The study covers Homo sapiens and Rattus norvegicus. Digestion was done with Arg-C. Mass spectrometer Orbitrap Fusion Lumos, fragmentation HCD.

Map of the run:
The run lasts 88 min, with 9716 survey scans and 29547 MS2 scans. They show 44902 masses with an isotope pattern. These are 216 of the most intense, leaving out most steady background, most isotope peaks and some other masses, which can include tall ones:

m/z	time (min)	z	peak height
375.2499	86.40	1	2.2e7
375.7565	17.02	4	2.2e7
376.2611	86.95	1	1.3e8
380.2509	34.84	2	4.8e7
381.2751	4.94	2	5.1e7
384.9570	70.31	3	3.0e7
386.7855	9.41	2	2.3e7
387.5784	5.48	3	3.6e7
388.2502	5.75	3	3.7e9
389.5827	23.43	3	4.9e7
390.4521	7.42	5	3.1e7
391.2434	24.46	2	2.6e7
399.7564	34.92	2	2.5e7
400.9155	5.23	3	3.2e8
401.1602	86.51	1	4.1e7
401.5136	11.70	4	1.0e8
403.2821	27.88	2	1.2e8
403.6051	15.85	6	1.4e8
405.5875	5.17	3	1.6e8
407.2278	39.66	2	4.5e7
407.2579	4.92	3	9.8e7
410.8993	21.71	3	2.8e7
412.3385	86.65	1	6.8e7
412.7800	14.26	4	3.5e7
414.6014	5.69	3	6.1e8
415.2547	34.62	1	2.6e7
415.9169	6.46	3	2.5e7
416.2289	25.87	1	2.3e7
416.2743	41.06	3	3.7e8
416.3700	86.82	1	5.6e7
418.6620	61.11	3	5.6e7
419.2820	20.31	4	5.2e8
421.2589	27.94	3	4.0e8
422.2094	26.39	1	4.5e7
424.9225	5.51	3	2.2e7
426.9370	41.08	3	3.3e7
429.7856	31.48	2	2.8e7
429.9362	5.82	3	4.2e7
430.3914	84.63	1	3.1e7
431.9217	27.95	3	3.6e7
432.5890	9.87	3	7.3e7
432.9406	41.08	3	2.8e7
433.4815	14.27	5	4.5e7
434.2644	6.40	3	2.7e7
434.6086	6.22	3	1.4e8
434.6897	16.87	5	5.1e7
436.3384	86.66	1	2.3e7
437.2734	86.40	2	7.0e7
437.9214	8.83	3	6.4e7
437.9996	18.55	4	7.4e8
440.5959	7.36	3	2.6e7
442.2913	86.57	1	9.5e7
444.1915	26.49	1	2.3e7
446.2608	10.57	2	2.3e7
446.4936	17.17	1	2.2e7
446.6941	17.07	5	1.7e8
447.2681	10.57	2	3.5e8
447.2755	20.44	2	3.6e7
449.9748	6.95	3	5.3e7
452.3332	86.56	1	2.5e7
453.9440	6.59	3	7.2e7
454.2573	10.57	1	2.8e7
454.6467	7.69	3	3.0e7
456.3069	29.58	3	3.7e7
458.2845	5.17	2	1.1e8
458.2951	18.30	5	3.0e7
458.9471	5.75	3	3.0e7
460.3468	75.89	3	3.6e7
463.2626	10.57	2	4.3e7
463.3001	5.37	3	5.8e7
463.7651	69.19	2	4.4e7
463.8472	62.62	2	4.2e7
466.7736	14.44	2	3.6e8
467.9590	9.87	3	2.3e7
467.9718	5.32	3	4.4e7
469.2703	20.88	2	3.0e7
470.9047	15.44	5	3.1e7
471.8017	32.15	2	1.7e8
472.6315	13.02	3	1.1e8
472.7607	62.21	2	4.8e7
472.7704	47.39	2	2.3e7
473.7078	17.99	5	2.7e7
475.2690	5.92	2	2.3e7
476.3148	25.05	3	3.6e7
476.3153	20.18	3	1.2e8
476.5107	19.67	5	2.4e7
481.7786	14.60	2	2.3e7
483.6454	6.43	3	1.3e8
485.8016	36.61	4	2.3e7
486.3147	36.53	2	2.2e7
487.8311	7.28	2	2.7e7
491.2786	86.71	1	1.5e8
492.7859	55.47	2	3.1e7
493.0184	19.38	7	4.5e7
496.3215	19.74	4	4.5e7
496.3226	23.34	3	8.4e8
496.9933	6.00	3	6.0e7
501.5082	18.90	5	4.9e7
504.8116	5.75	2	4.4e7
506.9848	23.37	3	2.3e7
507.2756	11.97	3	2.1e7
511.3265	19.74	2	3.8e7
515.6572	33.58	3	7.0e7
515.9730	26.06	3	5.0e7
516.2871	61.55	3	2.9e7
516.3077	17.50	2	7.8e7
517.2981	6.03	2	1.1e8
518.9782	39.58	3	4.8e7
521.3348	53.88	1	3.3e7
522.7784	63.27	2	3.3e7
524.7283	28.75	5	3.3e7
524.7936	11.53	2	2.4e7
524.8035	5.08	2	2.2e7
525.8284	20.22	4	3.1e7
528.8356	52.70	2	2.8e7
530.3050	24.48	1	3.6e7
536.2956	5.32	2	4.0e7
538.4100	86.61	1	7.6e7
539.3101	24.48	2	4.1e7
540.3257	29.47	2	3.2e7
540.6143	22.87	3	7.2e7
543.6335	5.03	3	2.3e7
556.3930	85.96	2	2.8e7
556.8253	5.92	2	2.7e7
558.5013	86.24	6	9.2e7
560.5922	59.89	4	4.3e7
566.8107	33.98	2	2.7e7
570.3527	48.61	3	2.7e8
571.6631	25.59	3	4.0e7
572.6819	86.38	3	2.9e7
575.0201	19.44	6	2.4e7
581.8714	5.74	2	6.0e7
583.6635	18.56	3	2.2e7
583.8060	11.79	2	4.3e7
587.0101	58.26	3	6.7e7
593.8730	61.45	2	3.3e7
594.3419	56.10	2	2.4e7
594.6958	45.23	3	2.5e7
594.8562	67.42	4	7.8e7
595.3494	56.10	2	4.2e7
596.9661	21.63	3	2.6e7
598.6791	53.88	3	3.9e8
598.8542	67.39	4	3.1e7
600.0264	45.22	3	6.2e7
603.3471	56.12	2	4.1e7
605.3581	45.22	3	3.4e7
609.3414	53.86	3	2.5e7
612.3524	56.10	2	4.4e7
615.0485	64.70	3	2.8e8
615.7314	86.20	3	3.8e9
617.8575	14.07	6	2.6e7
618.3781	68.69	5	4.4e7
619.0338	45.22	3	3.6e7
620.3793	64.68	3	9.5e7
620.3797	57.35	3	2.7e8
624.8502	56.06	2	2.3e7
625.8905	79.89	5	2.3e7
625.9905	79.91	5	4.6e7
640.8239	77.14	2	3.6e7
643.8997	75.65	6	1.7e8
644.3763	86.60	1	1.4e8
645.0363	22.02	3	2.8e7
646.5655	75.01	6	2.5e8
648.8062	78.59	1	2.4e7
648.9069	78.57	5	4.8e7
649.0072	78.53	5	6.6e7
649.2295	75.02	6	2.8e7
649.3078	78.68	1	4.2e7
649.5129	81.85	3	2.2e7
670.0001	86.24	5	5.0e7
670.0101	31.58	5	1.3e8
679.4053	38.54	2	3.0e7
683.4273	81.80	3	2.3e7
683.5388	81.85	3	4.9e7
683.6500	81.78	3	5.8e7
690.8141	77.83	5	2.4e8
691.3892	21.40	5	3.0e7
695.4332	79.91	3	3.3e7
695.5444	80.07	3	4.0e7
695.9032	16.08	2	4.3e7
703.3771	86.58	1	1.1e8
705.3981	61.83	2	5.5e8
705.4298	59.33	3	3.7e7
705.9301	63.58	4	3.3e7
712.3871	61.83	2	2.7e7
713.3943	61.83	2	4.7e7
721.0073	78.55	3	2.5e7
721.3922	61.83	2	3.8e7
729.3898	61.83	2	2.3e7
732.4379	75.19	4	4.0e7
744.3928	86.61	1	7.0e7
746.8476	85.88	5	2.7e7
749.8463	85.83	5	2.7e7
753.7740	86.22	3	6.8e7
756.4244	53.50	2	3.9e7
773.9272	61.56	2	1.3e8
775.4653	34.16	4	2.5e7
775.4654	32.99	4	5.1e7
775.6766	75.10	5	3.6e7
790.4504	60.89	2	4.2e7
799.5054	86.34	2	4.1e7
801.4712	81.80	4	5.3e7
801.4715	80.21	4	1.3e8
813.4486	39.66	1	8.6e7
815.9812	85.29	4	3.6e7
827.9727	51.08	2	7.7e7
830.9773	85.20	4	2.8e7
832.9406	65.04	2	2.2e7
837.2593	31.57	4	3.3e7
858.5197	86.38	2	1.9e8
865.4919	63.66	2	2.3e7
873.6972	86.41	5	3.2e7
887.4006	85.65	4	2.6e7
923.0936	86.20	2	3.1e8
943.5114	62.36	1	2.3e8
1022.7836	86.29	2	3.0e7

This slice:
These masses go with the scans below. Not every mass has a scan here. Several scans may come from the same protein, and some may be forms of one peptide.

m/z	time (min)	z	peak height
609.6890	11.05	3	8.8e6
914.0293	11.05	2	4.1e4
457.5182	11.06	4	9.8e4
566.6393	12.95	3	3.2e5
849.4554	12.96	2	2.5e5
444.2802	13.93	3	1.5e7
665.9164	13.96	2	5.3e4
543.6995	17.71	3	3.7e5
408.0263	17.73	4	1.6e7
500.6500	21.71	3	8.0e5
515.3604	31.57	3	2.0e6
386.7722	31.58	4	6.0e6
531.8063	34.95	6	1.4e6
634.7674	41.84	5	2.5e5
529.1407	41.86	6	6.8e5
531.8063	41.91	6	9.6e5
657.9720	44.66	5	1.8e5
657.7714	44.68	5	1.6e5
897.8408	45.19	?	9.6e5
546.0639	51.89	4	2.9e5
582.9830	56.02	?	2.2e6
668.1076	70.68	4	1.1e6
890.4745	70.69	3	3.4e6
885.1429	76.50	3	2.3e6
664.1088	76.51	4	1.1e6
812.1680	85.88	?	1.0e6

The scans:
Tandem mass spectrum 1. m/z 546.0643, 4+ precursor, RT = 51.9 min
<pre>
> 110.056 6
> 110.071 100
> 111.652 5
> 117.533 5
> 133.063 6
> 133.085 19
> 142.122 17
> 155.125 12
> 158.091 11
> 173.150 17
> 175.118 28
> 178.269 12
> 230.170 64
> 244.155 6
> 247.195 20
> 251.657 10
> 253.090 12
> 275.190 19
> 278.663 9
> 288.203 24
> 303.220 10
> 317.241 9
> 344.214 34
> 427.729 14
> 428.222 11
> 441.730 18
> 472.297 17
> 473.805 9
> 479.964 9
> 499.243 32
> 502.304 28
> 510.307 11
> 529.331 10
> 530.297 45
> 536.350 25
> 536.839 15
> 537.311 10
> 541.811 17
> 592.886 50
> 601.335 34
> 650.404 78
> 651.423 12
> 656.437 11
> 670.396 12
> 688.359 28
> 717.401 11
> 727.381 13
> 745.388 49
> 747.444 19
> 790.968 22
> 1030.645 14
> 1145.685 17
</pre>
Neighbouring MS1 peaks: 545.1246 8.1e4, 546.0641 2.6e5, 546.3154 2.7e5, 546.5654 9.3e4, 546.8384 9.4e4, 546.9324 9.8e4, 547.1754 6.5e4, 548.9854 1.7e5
Peptide call: (+229.16)-NWASGHDLQGK(+229.16)LQLR - high
Protein: NADH dehydrogenase [ubiquinone] 1 alpha subcomplex subunit 7 (NDUFA7, O95182, Homo sapiens)
Marked peaks:
- Imm-H, 110.07
- y1-NH3, 158.09
- y1, 175.12
- tag ion, 230.17
- y2, 288.20
- b1, 344.21
- b6++, 441.73
- b7++, 499.24
- a2, 502.30
- b2, 530.30
- y7++, 536.35
- prec-NH3++++, 541.81
- y8++, 592.89
- b3, 601.34
- y9++, 650.40
- int. LQGK(+229.16), 656.44
- b4, 688.36
- b5-H2O, 727.38
- b5, 745.39
- y11++, 747.44
- y12++, 790.97

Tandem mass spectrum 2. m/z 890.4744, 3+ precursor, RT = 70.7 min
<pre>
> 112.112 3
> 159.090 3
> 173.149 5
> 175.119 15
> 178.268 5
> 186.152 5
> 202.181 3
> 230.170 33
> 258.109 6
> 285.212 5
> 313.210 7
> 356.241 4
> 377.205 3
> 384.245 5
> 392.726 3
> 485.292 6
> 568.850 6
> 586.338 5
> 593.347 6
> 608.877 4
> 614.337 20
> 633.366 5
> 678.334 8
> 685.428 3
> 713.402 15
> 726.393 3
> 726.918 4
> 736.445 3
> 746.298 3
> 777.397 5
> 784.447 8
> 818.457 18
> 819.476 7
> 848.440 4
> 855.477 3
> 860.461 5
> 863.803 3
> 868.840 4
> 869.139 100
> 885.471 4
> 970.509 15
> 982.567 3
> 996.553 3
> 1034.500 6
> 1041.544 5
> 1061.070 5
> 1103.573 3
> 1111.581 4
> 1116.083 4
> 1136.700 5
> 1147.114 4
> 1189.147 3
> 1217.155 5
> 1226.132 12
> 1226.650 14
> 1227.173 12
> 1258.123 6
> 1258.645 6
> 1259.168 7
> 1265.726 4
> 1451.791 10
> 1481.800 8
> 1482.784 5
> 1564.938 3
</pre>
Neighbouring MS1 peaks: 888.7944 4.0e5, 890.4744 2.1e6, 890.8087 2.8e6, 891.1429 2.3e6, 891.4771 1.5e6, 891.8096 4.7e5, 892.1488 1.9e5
Peptide call: (+229.16)-M(+15.99)ATEVAADALGEEWK(+229.16)GYVVR - high
Protein: Small ribosomal subunit protein eS6 (RPS6, P62753, Homo sapiens)
Marked peaks:
- Imm-W, 159.09
- y1, 175.12
- tag ion, 230.17
- int. AAD, 258.11
- b1, 377.21
- b2-CH4SO, 384.25
- b3-CH4SO, 485.29
- y7++, 568.85
- y5, 593.35
- b4-CH4SO, 614.34
- y8++, 633.37
- b4, 678.33
- b5-CH4SO, 713.40
- y10++, 726.39
- b5, 777.40
- b6-CH4SO, 784.45
- y12++, 818.46
- b6, 848.44
- b7-CH4SO, 855.48
- prec-CH4SO+++, 869.14
- b8-CH4SO, 970.51
- y16++, 996.55
- b8, 1034.50
- b9-CH4SO, 1041.54
- y17++, 1061.07
- y18++, 1111.58
- y7, 1136.70
- y19++, 1147.11
- y8, 1265.73
- y10, 1451.79

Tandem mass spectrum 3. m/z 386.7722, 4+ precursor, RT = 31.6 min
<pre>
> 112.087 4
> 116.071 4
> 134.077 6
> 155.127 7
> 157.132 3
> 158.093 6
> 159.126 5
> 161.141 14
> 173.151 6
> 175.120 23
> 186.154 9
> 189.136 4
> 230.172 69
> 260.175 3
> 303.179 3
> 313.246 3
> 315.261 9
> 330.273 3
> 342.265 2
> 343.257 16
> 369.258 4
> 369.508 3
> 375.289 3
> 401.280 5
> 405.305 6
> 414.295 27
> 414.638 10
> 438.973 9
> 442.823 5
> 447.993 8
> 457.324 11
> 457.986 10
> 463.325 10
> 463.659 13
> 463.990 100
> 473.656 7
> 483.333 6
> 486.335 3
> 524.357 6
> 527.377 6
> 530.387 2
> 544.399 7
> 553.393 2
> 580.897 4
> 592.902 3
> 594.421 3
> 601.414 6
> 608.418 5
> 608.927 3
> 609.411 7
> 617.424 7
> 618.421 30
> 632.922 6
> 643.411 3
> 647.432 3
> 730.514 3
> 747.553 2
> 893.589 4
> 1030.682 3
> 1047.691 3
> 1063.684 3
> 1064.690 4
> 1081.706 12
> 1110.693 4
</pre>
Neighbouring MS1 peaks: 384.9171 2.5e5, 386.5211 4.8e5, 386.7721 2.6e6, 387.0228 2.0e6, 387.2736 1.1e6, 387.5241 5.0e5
Peptide call: (+229.16)-IALK(+229.16)K(+229.16)QR - high
Protein: Small ribosomal subunit protein eS6 (RPS6, P62753, Homo sapiens)
Marked peaks:
- Imm-R-NH3, 112.09
- y1-NH3, 158.09
- y1, 175.12
- tag ion, 230.17
- y2, 303.18
- a1, 315.26
- b1, 343.26
- y6+++, 401.28
- b2, 414.30
- b5+++, 414.64
- b4++, 442.82
- b6+++, 457.32
- b3, 527.38
- y6-NH3++, 592.90
- y6++, 601.41
- y3-NH3, 643.41

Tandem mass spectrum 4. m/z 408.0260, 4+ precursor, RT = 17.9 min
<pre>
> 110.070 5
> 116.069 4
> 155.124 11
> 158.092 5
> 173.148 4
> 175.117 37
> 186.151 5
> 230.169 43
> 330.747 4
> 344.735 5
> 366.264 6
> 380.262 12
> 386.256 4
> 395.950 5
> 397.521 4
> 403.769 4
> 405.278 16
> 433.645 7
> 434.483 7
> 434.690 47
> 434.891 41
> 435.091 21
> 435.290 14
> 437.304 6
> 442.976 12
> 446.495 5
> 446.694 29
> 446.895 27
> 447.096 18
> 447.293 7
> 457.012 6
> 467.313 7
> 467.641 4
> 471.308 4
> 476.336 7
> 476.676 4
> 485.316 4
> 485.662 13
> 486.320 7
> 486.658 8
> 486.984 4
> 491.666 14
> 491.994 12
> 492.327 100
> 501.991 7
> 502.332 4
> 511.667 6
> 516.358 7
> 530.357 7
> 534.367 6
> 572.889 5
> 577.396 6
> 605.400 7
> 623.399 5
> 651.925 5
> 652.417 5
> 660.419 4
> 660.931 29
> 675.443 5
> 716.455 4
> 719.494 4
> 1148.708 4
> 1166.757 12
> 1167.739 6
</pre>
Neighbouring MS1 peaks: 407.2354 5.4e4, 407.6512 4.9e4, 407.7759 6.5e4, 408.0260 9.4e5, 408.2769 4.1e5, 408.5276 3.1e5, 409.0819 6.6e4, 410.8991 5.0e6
Peptide call: (+229.16)-TK(+229.16)APK(+229.16)IQR - fairly high
Protein: Small ribosomal subunit protein eS6 (RPS6, P62753, Homo sapiens)
Marked peaks:
- y1-NH3, 158.09
- y1, 175.12
- tag ion, 230.17
- b2++, 344.74
- b3++, 380.26
- prec-NH3++++, 403.77
- b5+++, 405.28
- b6+++, 442.98
- y6++, 471.31
- b7+++, 485.66

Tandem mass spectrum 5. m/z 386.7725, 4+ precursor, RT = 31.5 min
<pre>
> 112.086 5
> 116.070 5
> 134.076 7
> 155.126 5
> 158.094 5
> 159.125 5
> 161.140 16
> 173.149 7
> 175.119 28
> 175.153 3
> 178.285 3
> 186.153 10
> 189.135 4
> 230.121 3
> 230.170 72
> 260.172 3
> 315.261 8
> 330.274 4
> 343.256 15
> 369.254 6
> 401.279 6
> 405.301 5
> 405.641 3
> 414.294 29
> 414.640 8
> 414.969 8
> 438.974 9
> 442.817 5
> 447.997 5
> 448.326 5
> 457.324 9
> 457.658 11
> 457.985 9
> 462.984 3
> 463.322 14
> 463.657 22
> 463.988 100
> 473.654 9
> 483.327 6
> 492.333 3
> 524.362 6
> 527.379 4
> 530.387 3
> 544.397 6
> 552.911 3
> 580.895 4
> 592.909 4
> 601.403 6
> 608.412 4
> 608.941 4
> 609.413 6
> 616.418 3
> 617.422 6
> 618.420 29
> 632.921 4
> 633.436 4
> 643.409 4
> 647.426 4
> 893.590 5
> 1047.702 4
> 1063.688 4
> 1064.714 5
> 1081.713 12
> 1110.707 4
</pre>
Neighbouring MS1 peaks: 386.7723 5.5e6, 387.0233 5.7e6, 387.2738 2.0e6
Same precursor as scan 3 and at about the same time. The peaks in common include scan 3's b1, b2, b3, b4++, b5+++, b6+++, y1 and y6+++.
Peptide call: (+229.16)-IALK(+229.16)K(+229.16)QR - high
Protein: Small ribosomal subunit protein eS6 (RPS6, P62753, Homo sapiens)
Marked peaks:
- Imm-R-NH3, 112.09
- y1-NH3, 158.09
- y1, 175.12
- tag ion, 230.17
- a1, 315.26
- b1, 343.26
- y6+++, 401.28
- b2, 414.29
- b5+++, 414.64
- b4++, 442.82
- b6+++, 457.32
- b6+++ isotope, 457.66
- b3, 527.38
- y6-NH3++, 592.91
- y3-NH3, 643.41

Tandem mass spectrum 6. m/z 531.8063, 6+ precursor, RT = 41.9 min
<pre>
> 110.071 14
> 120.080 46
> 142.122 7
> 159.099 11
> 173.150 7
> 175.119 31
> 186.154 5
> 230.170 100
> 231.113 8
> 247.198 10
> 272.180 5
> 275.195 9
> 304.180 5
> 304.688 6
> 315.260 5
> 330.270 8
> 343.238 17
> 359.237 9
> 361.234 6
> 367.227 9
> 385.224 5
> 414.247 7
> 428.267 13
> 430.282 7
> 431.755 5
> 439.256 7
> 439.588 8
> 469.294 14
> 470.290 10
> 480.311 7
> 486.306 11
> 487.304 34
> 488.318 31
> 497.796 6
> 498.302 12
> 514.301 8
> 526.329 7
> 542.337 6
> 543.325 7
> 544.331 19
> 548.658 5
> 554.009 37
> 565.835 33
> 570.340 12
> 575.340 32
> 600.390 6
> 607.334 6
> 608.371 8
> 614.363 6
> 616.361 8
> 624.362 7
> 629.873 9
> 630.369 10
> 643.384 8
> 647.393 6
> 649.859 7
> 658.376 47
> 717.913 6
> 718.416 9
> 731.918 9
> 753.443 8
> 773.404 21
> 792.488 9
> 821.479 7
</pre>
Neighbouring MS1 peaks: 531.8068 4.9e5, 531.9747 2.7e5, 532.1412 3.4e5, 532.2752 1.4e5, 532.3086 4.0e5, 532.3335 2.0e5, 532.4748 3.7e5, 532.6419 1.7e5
Peptide call: (+229.16)-ISGGNDK(+229.16)QGFPM(+15.99)K(+229.16)QGVLTHGRVR - high
Protein: Small ribosomal subunit protein eS6 (RPS6, P62753, Homo sapiens)
Marked peaks:
- Imm-H, 110.07
- Imm-F, 120.08
- y1, 175.12
- tag ion, 230.17
- y5-NH3++, 304.18
- a1, 315.26
- b2, 430.28
- y8++, 469.29
- y4-NH3, 470.29
- b3, 487.30
- y9++, 497.80
- b4-H2O, 526.33
- b4, 544.33
- b7++, 565.84
- y13+++, 575.34
- y5-NH3, 607.33
- y5, 624.36
- b8++, 629.87
- b9-NH3++, 649.86
- b5, 658.38
- b10++, 731.92
- b6, 773.40
- y7-NH3, 821.48

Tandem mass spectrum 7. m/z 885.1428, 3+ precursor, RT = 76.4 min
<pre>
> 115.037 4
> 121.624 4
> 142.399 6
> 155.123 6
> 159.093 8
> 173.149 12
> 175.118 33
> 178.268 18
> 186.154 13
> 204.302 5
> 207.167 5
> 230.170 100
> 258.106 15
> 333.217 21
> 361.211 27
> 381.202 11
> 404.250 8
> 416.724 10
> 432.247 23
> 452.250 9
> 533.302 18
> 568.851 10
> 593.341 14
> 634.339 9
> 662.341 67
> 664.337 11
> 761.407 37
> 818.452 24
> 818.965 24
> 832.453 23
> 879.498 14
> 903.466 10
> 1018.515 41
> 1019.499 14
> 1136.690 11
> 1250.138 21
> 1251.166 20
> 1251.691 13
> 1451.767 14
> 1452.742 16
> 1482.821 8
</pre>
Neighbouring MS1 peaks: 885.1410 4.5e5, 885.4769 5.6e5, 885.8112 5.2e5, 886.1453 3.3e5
Compared with scan 2, the neutral mass is about 15.99 Da lighter. Shared peaks include that scan's y1, y5, y7, y7++, y10 and y12++. Shifted by that mass: scan 2's b1 to 361.21, b4 to 662.34, b5 to 761.41, b6 to 832.45, b8 to 1018.52.
Peptide call: (+229.16)-MATEVAADALGEEWK(+229.16)GYVVR - high
Protein: Small ribosomal subunit protein eS6 (RPS6, P62753, Homo sapiens)
Marked peaks:
- Imm-W, 159.09
- y1, 175.12
- tag ion, 230.17
- a1, 333.22
- b1, 361.21
- a2, 404.25
- b2, 432.25
- b3, 533.30
- y7++, 568.85
- y5, 593.34
- a4, 634.34
- b4, 662.34
- b5, 761.41
- y12++, 818.45
- b6, 832.45
- b7, 903.47
- b8, 1018.52
- y7, 1136.69
- y10, 1451.77

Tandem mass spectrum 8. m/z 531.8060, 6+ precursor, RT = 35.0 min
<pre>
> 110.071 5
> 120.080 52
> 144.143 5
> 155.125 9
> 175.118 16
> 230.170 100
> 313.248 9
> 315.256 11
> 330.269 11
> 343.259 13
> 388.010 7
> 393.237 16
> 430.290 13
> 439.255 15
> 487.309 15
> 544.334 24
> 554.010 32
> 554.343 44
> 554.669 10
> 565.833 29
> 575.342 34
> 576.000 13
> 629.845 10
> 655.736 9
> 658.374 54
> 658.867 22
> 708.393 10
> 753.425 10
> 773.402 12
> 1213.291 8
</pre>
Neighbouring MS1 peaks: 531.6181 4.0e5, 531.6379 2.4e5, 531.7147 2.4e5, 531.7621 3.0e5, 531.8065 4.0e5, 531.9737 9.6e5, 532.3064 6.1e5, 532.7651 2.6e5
Same precursor as scan 6, but 7 min earlier. Recurring here: that scan's b2, b3, b4, b5, b6, b7++, y1 and y13+++.
Peptide call: (+229.16)-ISGGNDK(+229.16)QGFPM(+15.99)K(+229.16)QGVLTHGRVR - fairly high
Protein: Small ribosomal subunit protein eS6 (RPS6, P62753, Homo sapiens)
Marked peaks:
- Imm-H, 110.07
- Imm-F, 120.08
- y1, 175.12
- tag ion, 230.17
- a1, 315.26
- b1, 343.26
- b2, 430.29
- b3, 487.31
- b4, 544.33
- b7++, 565.83
- y13+++, 575.34
- b5, 658.37
- y6-NH3, 708.39
- b6, 773.40

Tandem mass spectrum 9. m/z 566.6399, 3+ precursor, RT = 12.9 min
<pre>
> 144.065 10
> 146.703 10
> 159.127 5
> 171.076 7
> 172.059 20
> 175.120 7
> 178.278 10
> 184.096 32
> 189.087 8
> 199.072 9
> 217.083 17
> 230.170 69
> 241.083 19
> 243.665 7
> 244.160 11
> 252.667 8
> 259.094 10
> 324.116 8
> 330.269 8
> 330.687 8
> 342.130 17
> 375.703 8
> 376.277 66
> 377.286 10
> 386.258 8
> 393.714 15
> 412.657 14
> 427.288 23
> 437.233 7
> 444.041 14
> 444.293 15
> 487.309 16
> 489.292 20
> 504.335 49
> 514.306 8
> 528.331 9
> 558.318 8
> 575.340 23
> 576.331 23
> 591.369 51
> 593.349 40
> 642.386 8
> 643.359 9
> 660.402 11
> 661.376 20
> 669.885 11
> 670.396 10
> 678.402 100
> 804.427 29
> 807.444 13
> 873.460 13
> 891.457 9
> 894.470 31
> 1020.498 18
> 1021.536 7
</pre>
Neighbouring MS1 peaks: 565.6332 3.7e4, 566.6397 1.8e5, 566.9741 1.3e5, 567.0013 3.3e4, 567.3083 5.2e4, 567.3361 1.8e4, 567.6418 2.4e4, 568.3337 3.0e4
Peptide call: (+229.16)-ASTSK(+100.02)SESSQK(+229.16) - fairly high
Protein: Small ribosomal subunit protein eS6 (RPS6, P62753, Homo sapiens)
Marked peaks:
- int. ST-H2O, 171.08
- int. ST, 189.09
- int. SE-H2O, 199.07
- int. SE, 217.08
- tag ion, 230.17
- y2-NH3++, 244.16
- y2++, 252.67
- y1, 376.28
- b5-H2O++, 393.71
- b6-H2O++, 437.23
- y2-NH3, 487.31
- b3, 489.29
- y2, 504.34
- b4-H2O, 558.32
- y3, 591.37
- y4-NH3, 661.38
- y4, 678.40
- b5, 804.43
- y5, 807.44
- b6-H2O, 873.46
- b6, 891.46
- y6, 894.47
- b7, 1020.50

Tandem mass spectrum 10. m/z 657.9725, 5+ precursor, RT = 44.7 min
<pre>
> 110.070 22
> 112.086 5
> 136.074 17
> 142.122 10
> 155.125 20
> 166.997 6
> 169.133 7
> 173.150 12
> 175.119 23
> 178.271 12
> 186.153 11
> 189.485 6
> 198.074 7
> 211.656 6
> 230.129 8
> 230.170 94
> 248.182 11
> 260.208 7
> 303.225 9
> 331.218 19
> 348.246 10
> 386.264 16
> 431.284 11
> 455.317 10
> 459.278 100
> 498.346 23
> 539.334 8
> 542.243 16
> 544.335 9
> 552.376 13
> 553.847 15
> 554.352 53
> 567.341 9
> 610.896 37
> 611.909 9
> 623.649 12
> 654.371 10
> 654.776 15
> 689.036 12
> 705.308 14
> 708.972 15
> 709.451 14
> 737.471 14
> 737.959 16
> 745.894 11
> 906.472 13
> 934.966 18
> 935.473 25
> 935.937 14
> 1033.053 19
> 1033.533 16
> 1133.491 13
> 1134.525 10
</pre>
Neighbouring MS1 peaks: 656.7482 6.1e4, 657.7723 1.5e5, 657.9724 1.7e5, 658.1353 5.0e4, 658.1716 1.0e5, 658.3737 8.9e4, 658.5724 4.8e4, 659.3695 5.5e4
Peptide call: [+229.1629]-TQPPPK[+229.1629]LPVGPSHK[+229.1629]LSNNYYCTR picked at isotope +1 - fairly high
Protein: NADH dehydrogenase [ubiquinone] 1 alpha subcomplex subunit 7 (NDUFA7, O95182, Homo sapiens)
Marked peaks:
- Imm-H, 110.07
- Imm-R-NH3, 112.09
- Imm-Y, 136.07
- y1, 175.12
- tag ion, 230.17
- a1, 303.23
- b1, 331.22
- a2, 431.28
- int. PK[+229.1629], 455.32
- b2, 459.28
- y4, 542.24
- int. PPK[+229.1629], 552.38
- b6++, 554.35
- b7++, 610.90
- y14+++, 623.65
- prec-NH3^5, 654.37
- y5, 705.31
- b10++, 737.47
- y10++, 745.89
- y13++, 906.47
- y14++, 934.97
- y14++ isotope, 935.47
- y9, 1133.49

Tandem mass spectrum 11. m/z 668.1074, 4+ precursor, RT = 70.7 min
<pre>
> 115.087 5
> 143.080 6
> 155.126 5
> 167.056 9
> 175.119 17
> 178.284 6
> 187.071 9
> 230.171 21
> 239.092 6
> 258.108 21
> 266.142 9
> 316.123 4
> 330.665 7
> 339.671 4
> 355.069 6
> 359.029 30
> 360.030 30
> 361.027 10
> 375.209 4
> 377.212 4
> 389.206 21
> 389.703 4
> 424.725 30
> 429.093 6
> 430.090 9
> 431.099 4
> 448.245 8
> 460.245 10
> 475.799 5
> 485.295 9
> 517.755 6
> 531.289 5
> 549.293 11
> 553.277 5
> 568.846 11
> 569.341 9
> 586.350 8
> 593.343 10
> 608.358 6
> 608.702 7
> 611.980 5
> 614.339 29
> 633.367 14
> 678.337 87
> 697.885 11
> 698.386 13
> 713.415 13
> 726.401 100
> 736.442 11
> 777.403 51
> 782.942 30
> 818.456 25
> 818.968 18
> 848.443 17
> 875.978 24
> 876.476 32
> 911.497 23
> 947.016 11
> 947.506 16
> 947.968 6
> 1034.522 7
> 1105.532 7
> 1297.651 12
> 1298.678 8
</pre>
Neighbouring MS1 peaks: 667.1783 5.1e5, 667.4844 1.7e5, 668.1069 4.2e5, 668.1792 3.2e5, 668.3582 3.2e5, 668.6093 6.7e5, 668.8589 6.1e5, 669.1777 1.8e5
Same neutral mass as scan 2, in a different charge state and at about the same time. Recurring here: that scan's b6, b8, y1, y5, y7++, y8++, y10++ and y12++.
Peptide call: (+229.16)-M(+15.99)ATEVAADALGEEWK(+229.16)GYVVR - high
Protein: Small ribosomal subunit protein eS6 (RPS6, P62753, Homo sapiens)
Marked peaks:
- y1, 175.12
- int. AD, 187.07
- tag ion, 230.17
- int. AAD, 258.11
- b1, 377.21
- b2, 448.25
- y6++, 475.80
- b3-CH4SO, 485.30
- b3-H2O, 531.29
- b3, 549.29
- y7++, 568.85
- y5, 593.34
- b4-CH4SO, 614.34
- y8++, 633.37
- b4, 678.34
- y9++, 697.89
- y9++ isotope, 698.39
- y10++, 726.40
- b5, 777.40
- y11++, 782.94
- y12++, 818.46
- b6, 848.44
- y13++, 875.98
- y13++ isotope, 876.48
- y14++, 911.50
- y15++, 947.02
- b8, 1034.52
- b9, 1105.53

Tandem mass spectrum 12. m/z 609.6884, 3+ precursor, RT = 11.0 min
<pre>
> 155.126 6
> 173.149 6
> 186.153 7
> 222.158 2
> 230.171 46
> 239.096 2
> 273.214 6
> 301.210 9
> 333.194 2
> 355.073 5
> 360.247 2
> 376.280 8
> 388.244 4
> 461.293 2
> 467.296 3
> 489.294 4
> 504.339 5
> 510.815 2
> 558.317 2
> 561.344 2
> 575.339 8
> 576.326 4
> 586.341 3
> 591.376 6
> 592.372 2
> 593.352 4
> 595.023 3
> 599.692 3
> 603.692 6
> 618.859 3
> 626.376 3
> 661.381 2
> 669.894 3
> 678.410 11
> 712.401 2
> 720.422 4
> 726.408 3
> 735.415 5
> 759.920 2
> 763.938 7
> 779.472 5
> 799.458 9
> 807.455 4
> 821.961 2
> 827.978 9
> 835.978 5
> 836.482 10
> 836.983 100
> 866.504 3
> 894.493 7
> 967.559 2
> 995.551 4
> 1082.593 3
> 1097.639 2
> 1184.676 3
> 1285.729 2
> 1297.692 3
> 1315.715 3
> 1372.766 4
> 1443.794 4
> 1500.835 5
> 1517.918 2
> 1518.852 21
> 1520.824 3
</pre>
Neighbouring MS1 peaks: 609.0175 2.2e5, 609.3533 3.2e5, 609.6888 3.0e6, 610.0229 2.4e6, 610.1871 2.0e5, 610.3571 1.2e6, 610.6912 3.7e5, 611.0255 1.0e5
Relative to scan 9, the neutral mass is about 129.15 Da heavier. Shared peaks include that scan's b3, y1, y2, y3, y4 and y5.
Peptide call: (+229.16)-ASTSK(+229.16)SESSQK(+229.16) - high
Protein: Small ribosomal subunit protein eS6 (RPS6, P62753, Homo sapiens)
Marked peaks:
- tag ion, 230.17
- a1, 273.21
- b1, 301.21
- a2, 360.25
- y1, 376.28
- b2, 388.24
- a3, 461.29
- b5++, 467.30
- b3, 489.29
- y2, 504.34
- b6++, 510.82
- b4-H2O, 558.32
- b7++, 575.34
- b4, 576.33
- y3, 591.38
- prec-H2O+++, 603.69
- b8++, 618.86
- y7++, 626.38
- y4-NH3, 661.38
- y8++, 669.89
- y4, 678.41
- y9++, 720.42
- b10++, 726.41
- y10++, 763.94
- y5, 807.46
- y6, 894.49

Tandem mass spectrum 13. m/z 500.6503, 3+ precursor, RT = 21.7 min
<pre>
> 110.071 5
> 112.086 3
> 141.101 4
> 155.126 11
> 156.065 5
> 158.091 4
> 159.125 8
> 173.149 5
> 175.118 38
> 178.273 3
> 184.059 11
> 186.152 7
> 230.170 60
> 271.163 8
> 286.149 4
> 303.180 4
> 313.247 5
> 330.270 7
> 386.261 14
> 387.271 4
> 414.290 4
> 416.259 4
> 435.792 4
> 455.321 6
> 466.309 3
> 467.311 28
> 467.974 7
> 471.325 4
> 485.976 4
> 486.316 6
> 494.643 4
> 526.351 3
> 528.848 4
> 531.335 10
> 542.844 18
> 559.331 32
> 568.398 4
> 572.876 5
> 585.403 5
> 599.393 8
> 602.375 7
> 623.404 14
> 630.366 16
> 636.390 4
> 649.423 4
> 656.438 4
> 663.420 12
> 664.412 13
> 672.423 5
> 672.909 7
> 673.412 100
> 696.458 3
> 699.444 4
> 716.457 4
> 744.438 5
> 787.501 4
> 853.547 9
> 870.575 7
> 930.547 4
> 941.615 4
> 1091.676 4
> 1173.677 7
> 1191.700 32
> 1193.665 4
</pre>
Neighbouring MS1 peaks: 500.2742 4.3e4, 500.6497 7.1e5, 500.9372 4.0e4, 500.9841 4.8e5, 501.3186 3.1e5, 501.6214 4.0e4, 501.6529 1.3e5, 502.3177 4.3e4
Peptide call: (+229.16)-TK(+100.02)APK(+229.16)IQR - fairly high
Protein: Small ribosomal subunit protein eS6 (RPS6, P62753, Homo sapiens)
Marked peaks:
- Imm-R-NH3, 112.09
- y1-NH3, 158.09
- y1, 175.12
- tag ion, 230.17
- b2-H2O++, 271.16
- y2-NH3, 286.15
- y2, 303.18
- y4++, 387.27
- y3, 416.26
- y5++, 435.79
- prec-H2O+++, 494.64
- a2, 531.34
- b5++, 542.84
- b2, 559.33
- b6++, 599.39
- a3, 602.38
- b3, 630.37
- b7++, 663.42
- y5-NH3, 853.55
- y5, 870.58
- y6, 941.62

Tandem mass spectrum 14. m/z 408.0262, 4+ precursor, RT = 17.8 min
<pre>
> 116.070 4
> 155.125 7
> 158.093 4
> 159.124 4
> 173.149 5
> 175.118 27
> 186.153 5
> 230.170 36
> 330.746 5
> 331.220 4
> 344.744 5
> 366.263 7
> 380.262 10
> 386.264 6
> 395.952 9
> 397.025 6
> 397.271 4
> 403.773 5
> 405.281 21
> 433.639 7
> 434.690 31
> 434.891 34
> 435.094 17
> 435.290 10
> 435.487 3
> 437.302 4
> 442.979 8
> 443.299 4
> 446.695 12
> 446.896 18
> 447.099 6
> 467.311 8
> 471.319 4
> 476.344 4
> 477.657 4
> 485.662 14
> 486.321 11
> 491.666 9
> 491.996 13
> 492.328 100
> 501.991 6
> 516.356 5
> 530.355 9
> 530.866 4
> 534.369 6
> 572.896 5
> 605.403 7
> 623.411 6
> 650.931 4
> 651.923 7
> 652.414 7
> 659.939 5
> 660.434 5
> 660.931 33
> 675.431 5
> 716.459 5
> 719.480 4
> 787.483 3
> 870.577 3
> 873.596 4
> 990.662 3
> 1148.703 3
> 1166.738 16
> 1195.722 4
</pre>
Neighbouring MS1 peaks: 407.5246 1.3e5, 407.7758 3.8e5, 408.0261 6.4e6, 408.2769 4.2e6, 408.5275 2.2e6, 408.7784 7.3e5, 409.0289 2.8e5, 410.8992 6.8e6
Same precursor as scan 4 and at about the same time. The peaks in common include that scan's b2++, b3++, b5+++, b6+++, b7+++ and y1.
Peptide call: (+229.16)-TK(+229.16)APK(+229.16)IQR - high
Protein: Small ribosomal subunit protein eS6 (RPS6, P62753, Homo sapiens)
Marked peaks:
- y1-NH3, 158.09
- y1, 175.12
- tag ion, 230.17
- b1, 331.22
- b2++, 344.74
- b3++, 380.26
- prec-NH3++++, 403.77
- b5+++, 405.28
- b6+++, 442.98
- b7+++, 485.66
- b7-NH3++, 719.48
- y5, 870.58

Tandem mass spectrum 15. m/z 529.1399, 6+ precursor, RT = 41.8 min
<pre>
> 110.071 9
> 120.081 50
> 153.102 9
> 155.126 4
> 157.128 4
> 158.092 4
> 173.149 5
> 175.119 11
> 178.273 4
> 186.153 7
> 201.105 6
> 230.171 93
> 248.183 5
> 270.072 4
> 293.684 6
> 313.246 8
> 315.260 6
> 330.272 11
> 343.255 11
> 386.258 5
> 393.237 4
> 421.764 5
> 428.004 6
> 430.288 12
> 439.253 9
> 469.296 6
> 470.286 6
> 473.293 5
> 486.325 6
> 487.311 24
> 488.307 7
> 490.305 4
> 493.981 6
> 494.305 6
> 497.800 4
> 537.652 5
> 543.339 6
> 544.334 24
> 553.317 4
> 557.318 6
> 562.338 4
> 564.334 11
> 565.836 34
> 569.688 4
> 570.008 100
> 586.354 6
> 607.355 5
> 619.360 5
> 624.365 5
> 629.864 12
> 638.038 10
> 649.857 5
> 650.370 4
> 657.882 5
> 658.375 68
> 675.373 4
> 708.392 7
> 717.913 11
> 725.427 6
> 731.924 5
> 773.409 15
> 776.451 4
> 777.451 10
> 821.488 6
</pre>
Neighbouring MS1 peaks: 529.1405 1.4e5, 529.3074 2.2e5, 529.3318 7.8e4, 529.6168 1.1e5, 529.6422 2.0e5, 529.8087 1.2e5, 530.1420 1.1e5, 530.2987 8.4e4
Compared with scan 8, this peptide measures about 16.00 Da lighter. Recurring here: that scan's b1, b2, b3, b4, b5, b6, b7++ and y1. Moved by the same mass, divided by the ion's charge: scan 8's y13+++ to 570.01.
Peptide call: (+229.16)-ISGGNDK(+229.16)QGFPMK(+229.16)QGVLTHGRVR - high
Protein: Small ribosomal subunit protein eS6 (RPS6, P62753, Homo sapiens)
Marked peaks:
- Imm-H, 110.07
- Imm-F, 120.08
- y1-NH3, 158.09
- y1, 175.12
- tag ion, 230.17
- a1, 315.26
- b1, 343.26
- b2, 430.29
- y8++, 469.30
- y4-NH3, 470.29
- int. DK(+229.16), 473.29
- int. K(+229.16)Q, 486.33
- b3, 487.31
- y11+++, 493.98
- y9++, 497.80
- y12+++, 537.65
- b4, 544.33
- y10-NH3++, 553.32
- b7-NH3++, 557.32
- b7++, 565.84
- y13+++, 570.01
- y5-NH3, 607.36
- y5, 624.37
- b8++, 629.86
- y15+++, 638.04
- b9-NH3++, 649.86
- b5, 658.38
- y6-NH3, 708.39
- y6, 725.43
- b10++, 731.92
- b6, 773.41
- y7-NH3, 821.49

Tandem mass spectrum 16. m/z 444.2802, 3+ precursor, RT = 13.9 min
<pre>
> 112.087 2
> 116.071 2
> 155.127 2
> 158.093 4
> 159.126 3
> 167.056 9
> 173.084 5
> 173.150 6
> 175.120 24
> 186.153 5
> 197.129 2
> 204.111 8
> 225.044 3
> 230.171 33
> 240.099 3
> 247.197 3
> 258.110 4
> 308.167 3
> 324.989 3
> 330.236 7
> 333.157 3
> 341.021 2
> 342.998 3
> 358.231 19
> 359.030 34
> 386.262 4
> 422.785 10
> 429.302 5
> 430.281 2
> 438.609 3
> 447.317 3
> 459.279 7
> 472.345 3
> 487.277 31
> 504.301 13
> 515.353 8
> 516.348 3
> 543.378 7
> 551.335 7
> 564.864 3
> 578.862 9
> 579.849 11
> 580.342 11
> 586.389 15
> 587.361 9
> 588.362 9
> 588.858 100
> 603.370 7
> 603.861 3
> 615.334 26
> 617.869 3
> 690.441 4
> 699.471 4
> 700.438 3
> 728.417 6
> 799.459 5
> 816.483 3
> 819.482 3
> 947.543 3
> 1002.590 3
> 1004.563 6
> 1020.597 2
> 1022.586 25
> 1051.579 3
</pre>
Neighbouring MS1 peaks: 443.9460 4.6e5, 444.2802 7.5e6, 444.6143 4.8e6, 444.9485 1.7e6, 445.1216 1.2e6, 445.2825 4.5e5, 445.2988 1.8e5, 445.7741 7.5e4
Peptide call: (+229.16)-QEQIAK(+229.16)R - high
Protein: Small ribosomal subunit protein eS6 (RPS6, P62753, Homo sapiens)
Marked peaks:
- Imm-R-NH3, 112.09
- y1-NH3, 158.09
- y1, 175.12
- tag ion, 230.17
- a1, 330.24
- b1, 358.23
- y5++, 422.79
- prec-NH3+++, 438.61
- a2, 459.28
- b2, 487.28
- y2-NH3, 515.35
- b6++, 578.86
- y3-NH3, 586.39
- b3, 615.33
- y4-NH3, 699.47
- b4, 728.42
- b5, 799.46

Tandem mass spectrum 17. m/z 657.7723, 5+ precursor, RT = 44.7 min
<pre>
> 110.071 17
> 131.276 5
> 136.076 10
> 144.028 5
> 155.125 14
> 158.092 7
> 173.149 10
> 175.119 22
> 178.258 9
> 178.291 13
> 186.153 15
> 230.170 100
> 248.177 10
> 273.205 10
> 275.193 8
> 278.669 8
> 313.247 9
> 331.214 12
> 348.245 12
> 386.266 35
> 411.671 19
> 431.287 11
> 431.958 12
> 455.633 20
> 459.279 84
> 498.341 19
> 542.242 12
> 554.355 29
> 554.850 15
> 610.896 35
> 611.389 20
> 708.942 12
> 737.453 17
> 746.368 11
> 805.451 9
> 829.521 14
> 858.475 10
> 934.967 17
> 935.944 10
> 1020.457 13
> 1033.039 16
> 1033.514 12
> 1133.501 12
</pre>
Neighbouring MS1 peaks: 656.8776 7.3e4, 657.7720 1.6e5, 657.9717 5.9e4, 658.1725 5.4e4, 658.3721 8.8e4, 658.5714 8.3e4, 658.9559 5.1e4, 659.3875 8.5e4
Peptide call: [+229.1629]-TQPPPK[+229.1629]LPVGPSHK[+229.1629]LSNNYYCTR - fairly high
Protein: NADH dehydrogenase [ubiquinone] 1 alpha subcomplex subunit 7 (NDUFA7, O95182, Homo sapiens)
Marked peaks:
- Imm-H, 110.07
- Imm-Y, 136.08
- y1-NH3, 158.09
- y1, 175.12
- tag ion, 230.17
- b1, 331.21
- a2, 431.29
- b2, 459.28
- y4, 542.24
- b6++, 554.36
- b7++, 610.90
- b9++, 708.94
- b10++, 737.45
- b12++, 829.52
- y14++, 934.97
- y16++, 1033.04
- y9, 1133.50

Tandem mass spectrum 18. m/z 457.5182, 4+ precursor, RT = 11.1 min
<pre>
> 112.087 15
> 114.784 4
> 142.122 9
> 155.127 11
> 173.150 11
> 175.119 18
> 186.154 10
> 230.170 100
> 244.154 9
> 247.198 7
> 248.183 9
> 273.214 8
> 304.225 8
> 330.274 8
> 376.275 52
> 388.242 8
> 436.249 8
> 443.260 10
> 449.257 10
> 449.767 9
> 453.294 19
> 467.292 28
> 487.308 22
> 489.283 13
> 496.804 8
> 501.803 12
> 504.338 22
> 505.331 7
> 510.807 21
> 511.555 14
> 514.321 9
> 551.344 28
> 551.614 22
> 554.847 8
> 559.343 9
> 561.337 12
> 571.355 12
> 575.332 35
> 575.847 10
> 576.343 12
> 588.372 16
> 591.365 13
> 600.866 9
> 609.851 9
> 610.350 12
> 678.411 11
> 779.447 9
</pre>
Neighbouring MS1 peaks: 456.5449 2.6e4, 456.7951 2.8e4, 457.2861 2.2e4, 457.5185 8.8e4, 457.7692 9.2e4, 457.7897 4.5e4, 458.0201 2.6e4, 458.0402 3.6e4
Same neutral mass as scan 12, at another charge and at about the same time. The peaks in common include scan 12's b3, b5++, b6++, b7++, y1, y2, y3 and y4.
Peptide call: (+229.16)-ASTSK(+229.16)SESSQK(+229.16) - high
Protein: Small ribosomal subunit protein eS6 (RPS6, P62753, Homo sapiens)
Marked peaks:
- tag ion, 230.17
- y2-NH3++, 244.15
- a1, 273.21
- y1, 376.28
- b2, 388.24
- b5++, 467.29
- y2-NH3, 487.31
- b3, 489.28
- b6-H2O++, 501.80
- y2, 504.34
- b6++, 510.81
- b7++, 575.33
- y3, 591.37
- b8-H2O++, 609.85
- b8-H2O++ isotope, 610.35
- y4, 678.41

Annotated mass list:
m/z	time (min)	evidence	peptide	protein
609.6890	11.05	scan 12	(+229.16)-ASTSK(+229.16)SESSQK(+229.16)	RPS6
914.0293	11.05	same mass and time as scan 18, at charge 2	(+229.16)-ASTSK(+229.16)SESSQK(+229.16)	RPS6
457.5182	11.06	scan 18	(+229.16)-ASTSK(+229.16)SESSQK(+229.16)	RPS6
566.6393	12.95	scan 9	(+229.16)-ASTSK(+100.02)SESSQK(+229.16)	RPS6
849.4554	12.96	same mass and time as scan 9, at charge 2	(+229.16)-ASTSK(+100.02)SESSQK(+229.16)	RPS6
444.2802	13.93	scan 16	(+229.16)-QEQIAK(+229.16)R	RPS6
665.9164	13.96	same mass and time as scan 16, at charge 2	(+229.16)-QEQIAK(+229.16)R	RPS6
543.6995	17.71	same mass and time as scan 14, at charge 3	(+229.16)-TK(+229.16)APK(+229.16)IQR	RPS6
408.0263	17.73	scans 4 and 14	(+229.16)-TK(+229.16)APK(+229.16)IQR	RPS6
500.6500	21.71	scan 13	(+229.16)-TK(+100.02)APK(+229.16)IQR	RPS6
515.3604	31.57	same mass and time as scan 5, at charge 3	(+229.16)-IALK(+229.16)K(+229.16)QR	RPS6
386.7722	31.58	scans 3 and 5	(+229.16)-IALK(+229.16)K(+229.16)QR	RPS6
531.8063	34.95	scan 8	(+229.16)-ISGGNDK(+229.16)QGFPM(+15.99)K(+229.16)QGVLTHGRVR	RPS6
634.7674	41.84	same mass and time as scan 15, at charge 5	(+229.16)-ISGGNDK(+229.16)QGFPMK(+229.16)QGVLTHGRVR	RPS6
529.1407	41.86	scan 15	(+229.16)-ISGGNDK(+229.16)QGFPMK(+229.16)QGVLTHGRVR	RPS6
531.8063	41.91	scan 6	(+229.16)-ISGGNDK(+229.16)QGFPM(+15.99)K(+229.16)QGVLTHGRVR	RPS6
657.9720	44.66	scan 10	[+229.1629]-TQPPPK[+229.1629]LPVGPSHK[+229.1629]LSNNYYCTR picked at isotope +1	NDUFA7
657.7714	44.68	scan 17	[+229.1629]-TQPPPK[+229.1629]LPVGPSHK[+229.1629]LSNNYYCTR	NDUFA7
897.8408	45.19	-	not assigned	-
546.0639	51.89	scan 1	(+229.16)-NWASGHDLQGK(+229.16)LQLR	NDUFA7
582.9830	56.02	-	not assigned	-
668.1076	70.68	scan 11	(+229.16)-M(+15.99)ATEVAADALGEEWK(+229.16)GYVVR	RPS6
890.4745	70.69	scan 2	(+229.16)-M(+15.99)ATEVAADALGEEWK(+229.16)GYVVR	RPS6
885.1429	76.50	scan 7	(+229.16)-MATEVAADALGEEWK(+229.16)GYVVR	RPS6
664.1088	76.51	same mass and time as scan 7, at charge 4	(+229.16)-MATEVAADALGEEWK(+229.16)GYVVR	RPS6
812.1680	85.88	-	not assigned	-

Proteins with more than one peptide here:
- Scans 1, 10 and 17: 2 peptides of NADH dehydrogenase [ubiquinone] 1 alpha subcomplex subunit 7 (NDUFA7, O95182, Homo sapiens). These scans cover residues 13-27 and 35-57 of its 113 residues.
- Scans 2, 3, 4, 5, 6, 7, 8, 9, 11, 12, 13, 14, 15, 16 and 18: 6 peptides of Small ribosomal subunit protein eS6 (RPS6, P62753, Homo sapiens). These scans cover residues 32-74, 171-178, 192-198, 225-231 and 239-249 of its 249 residues.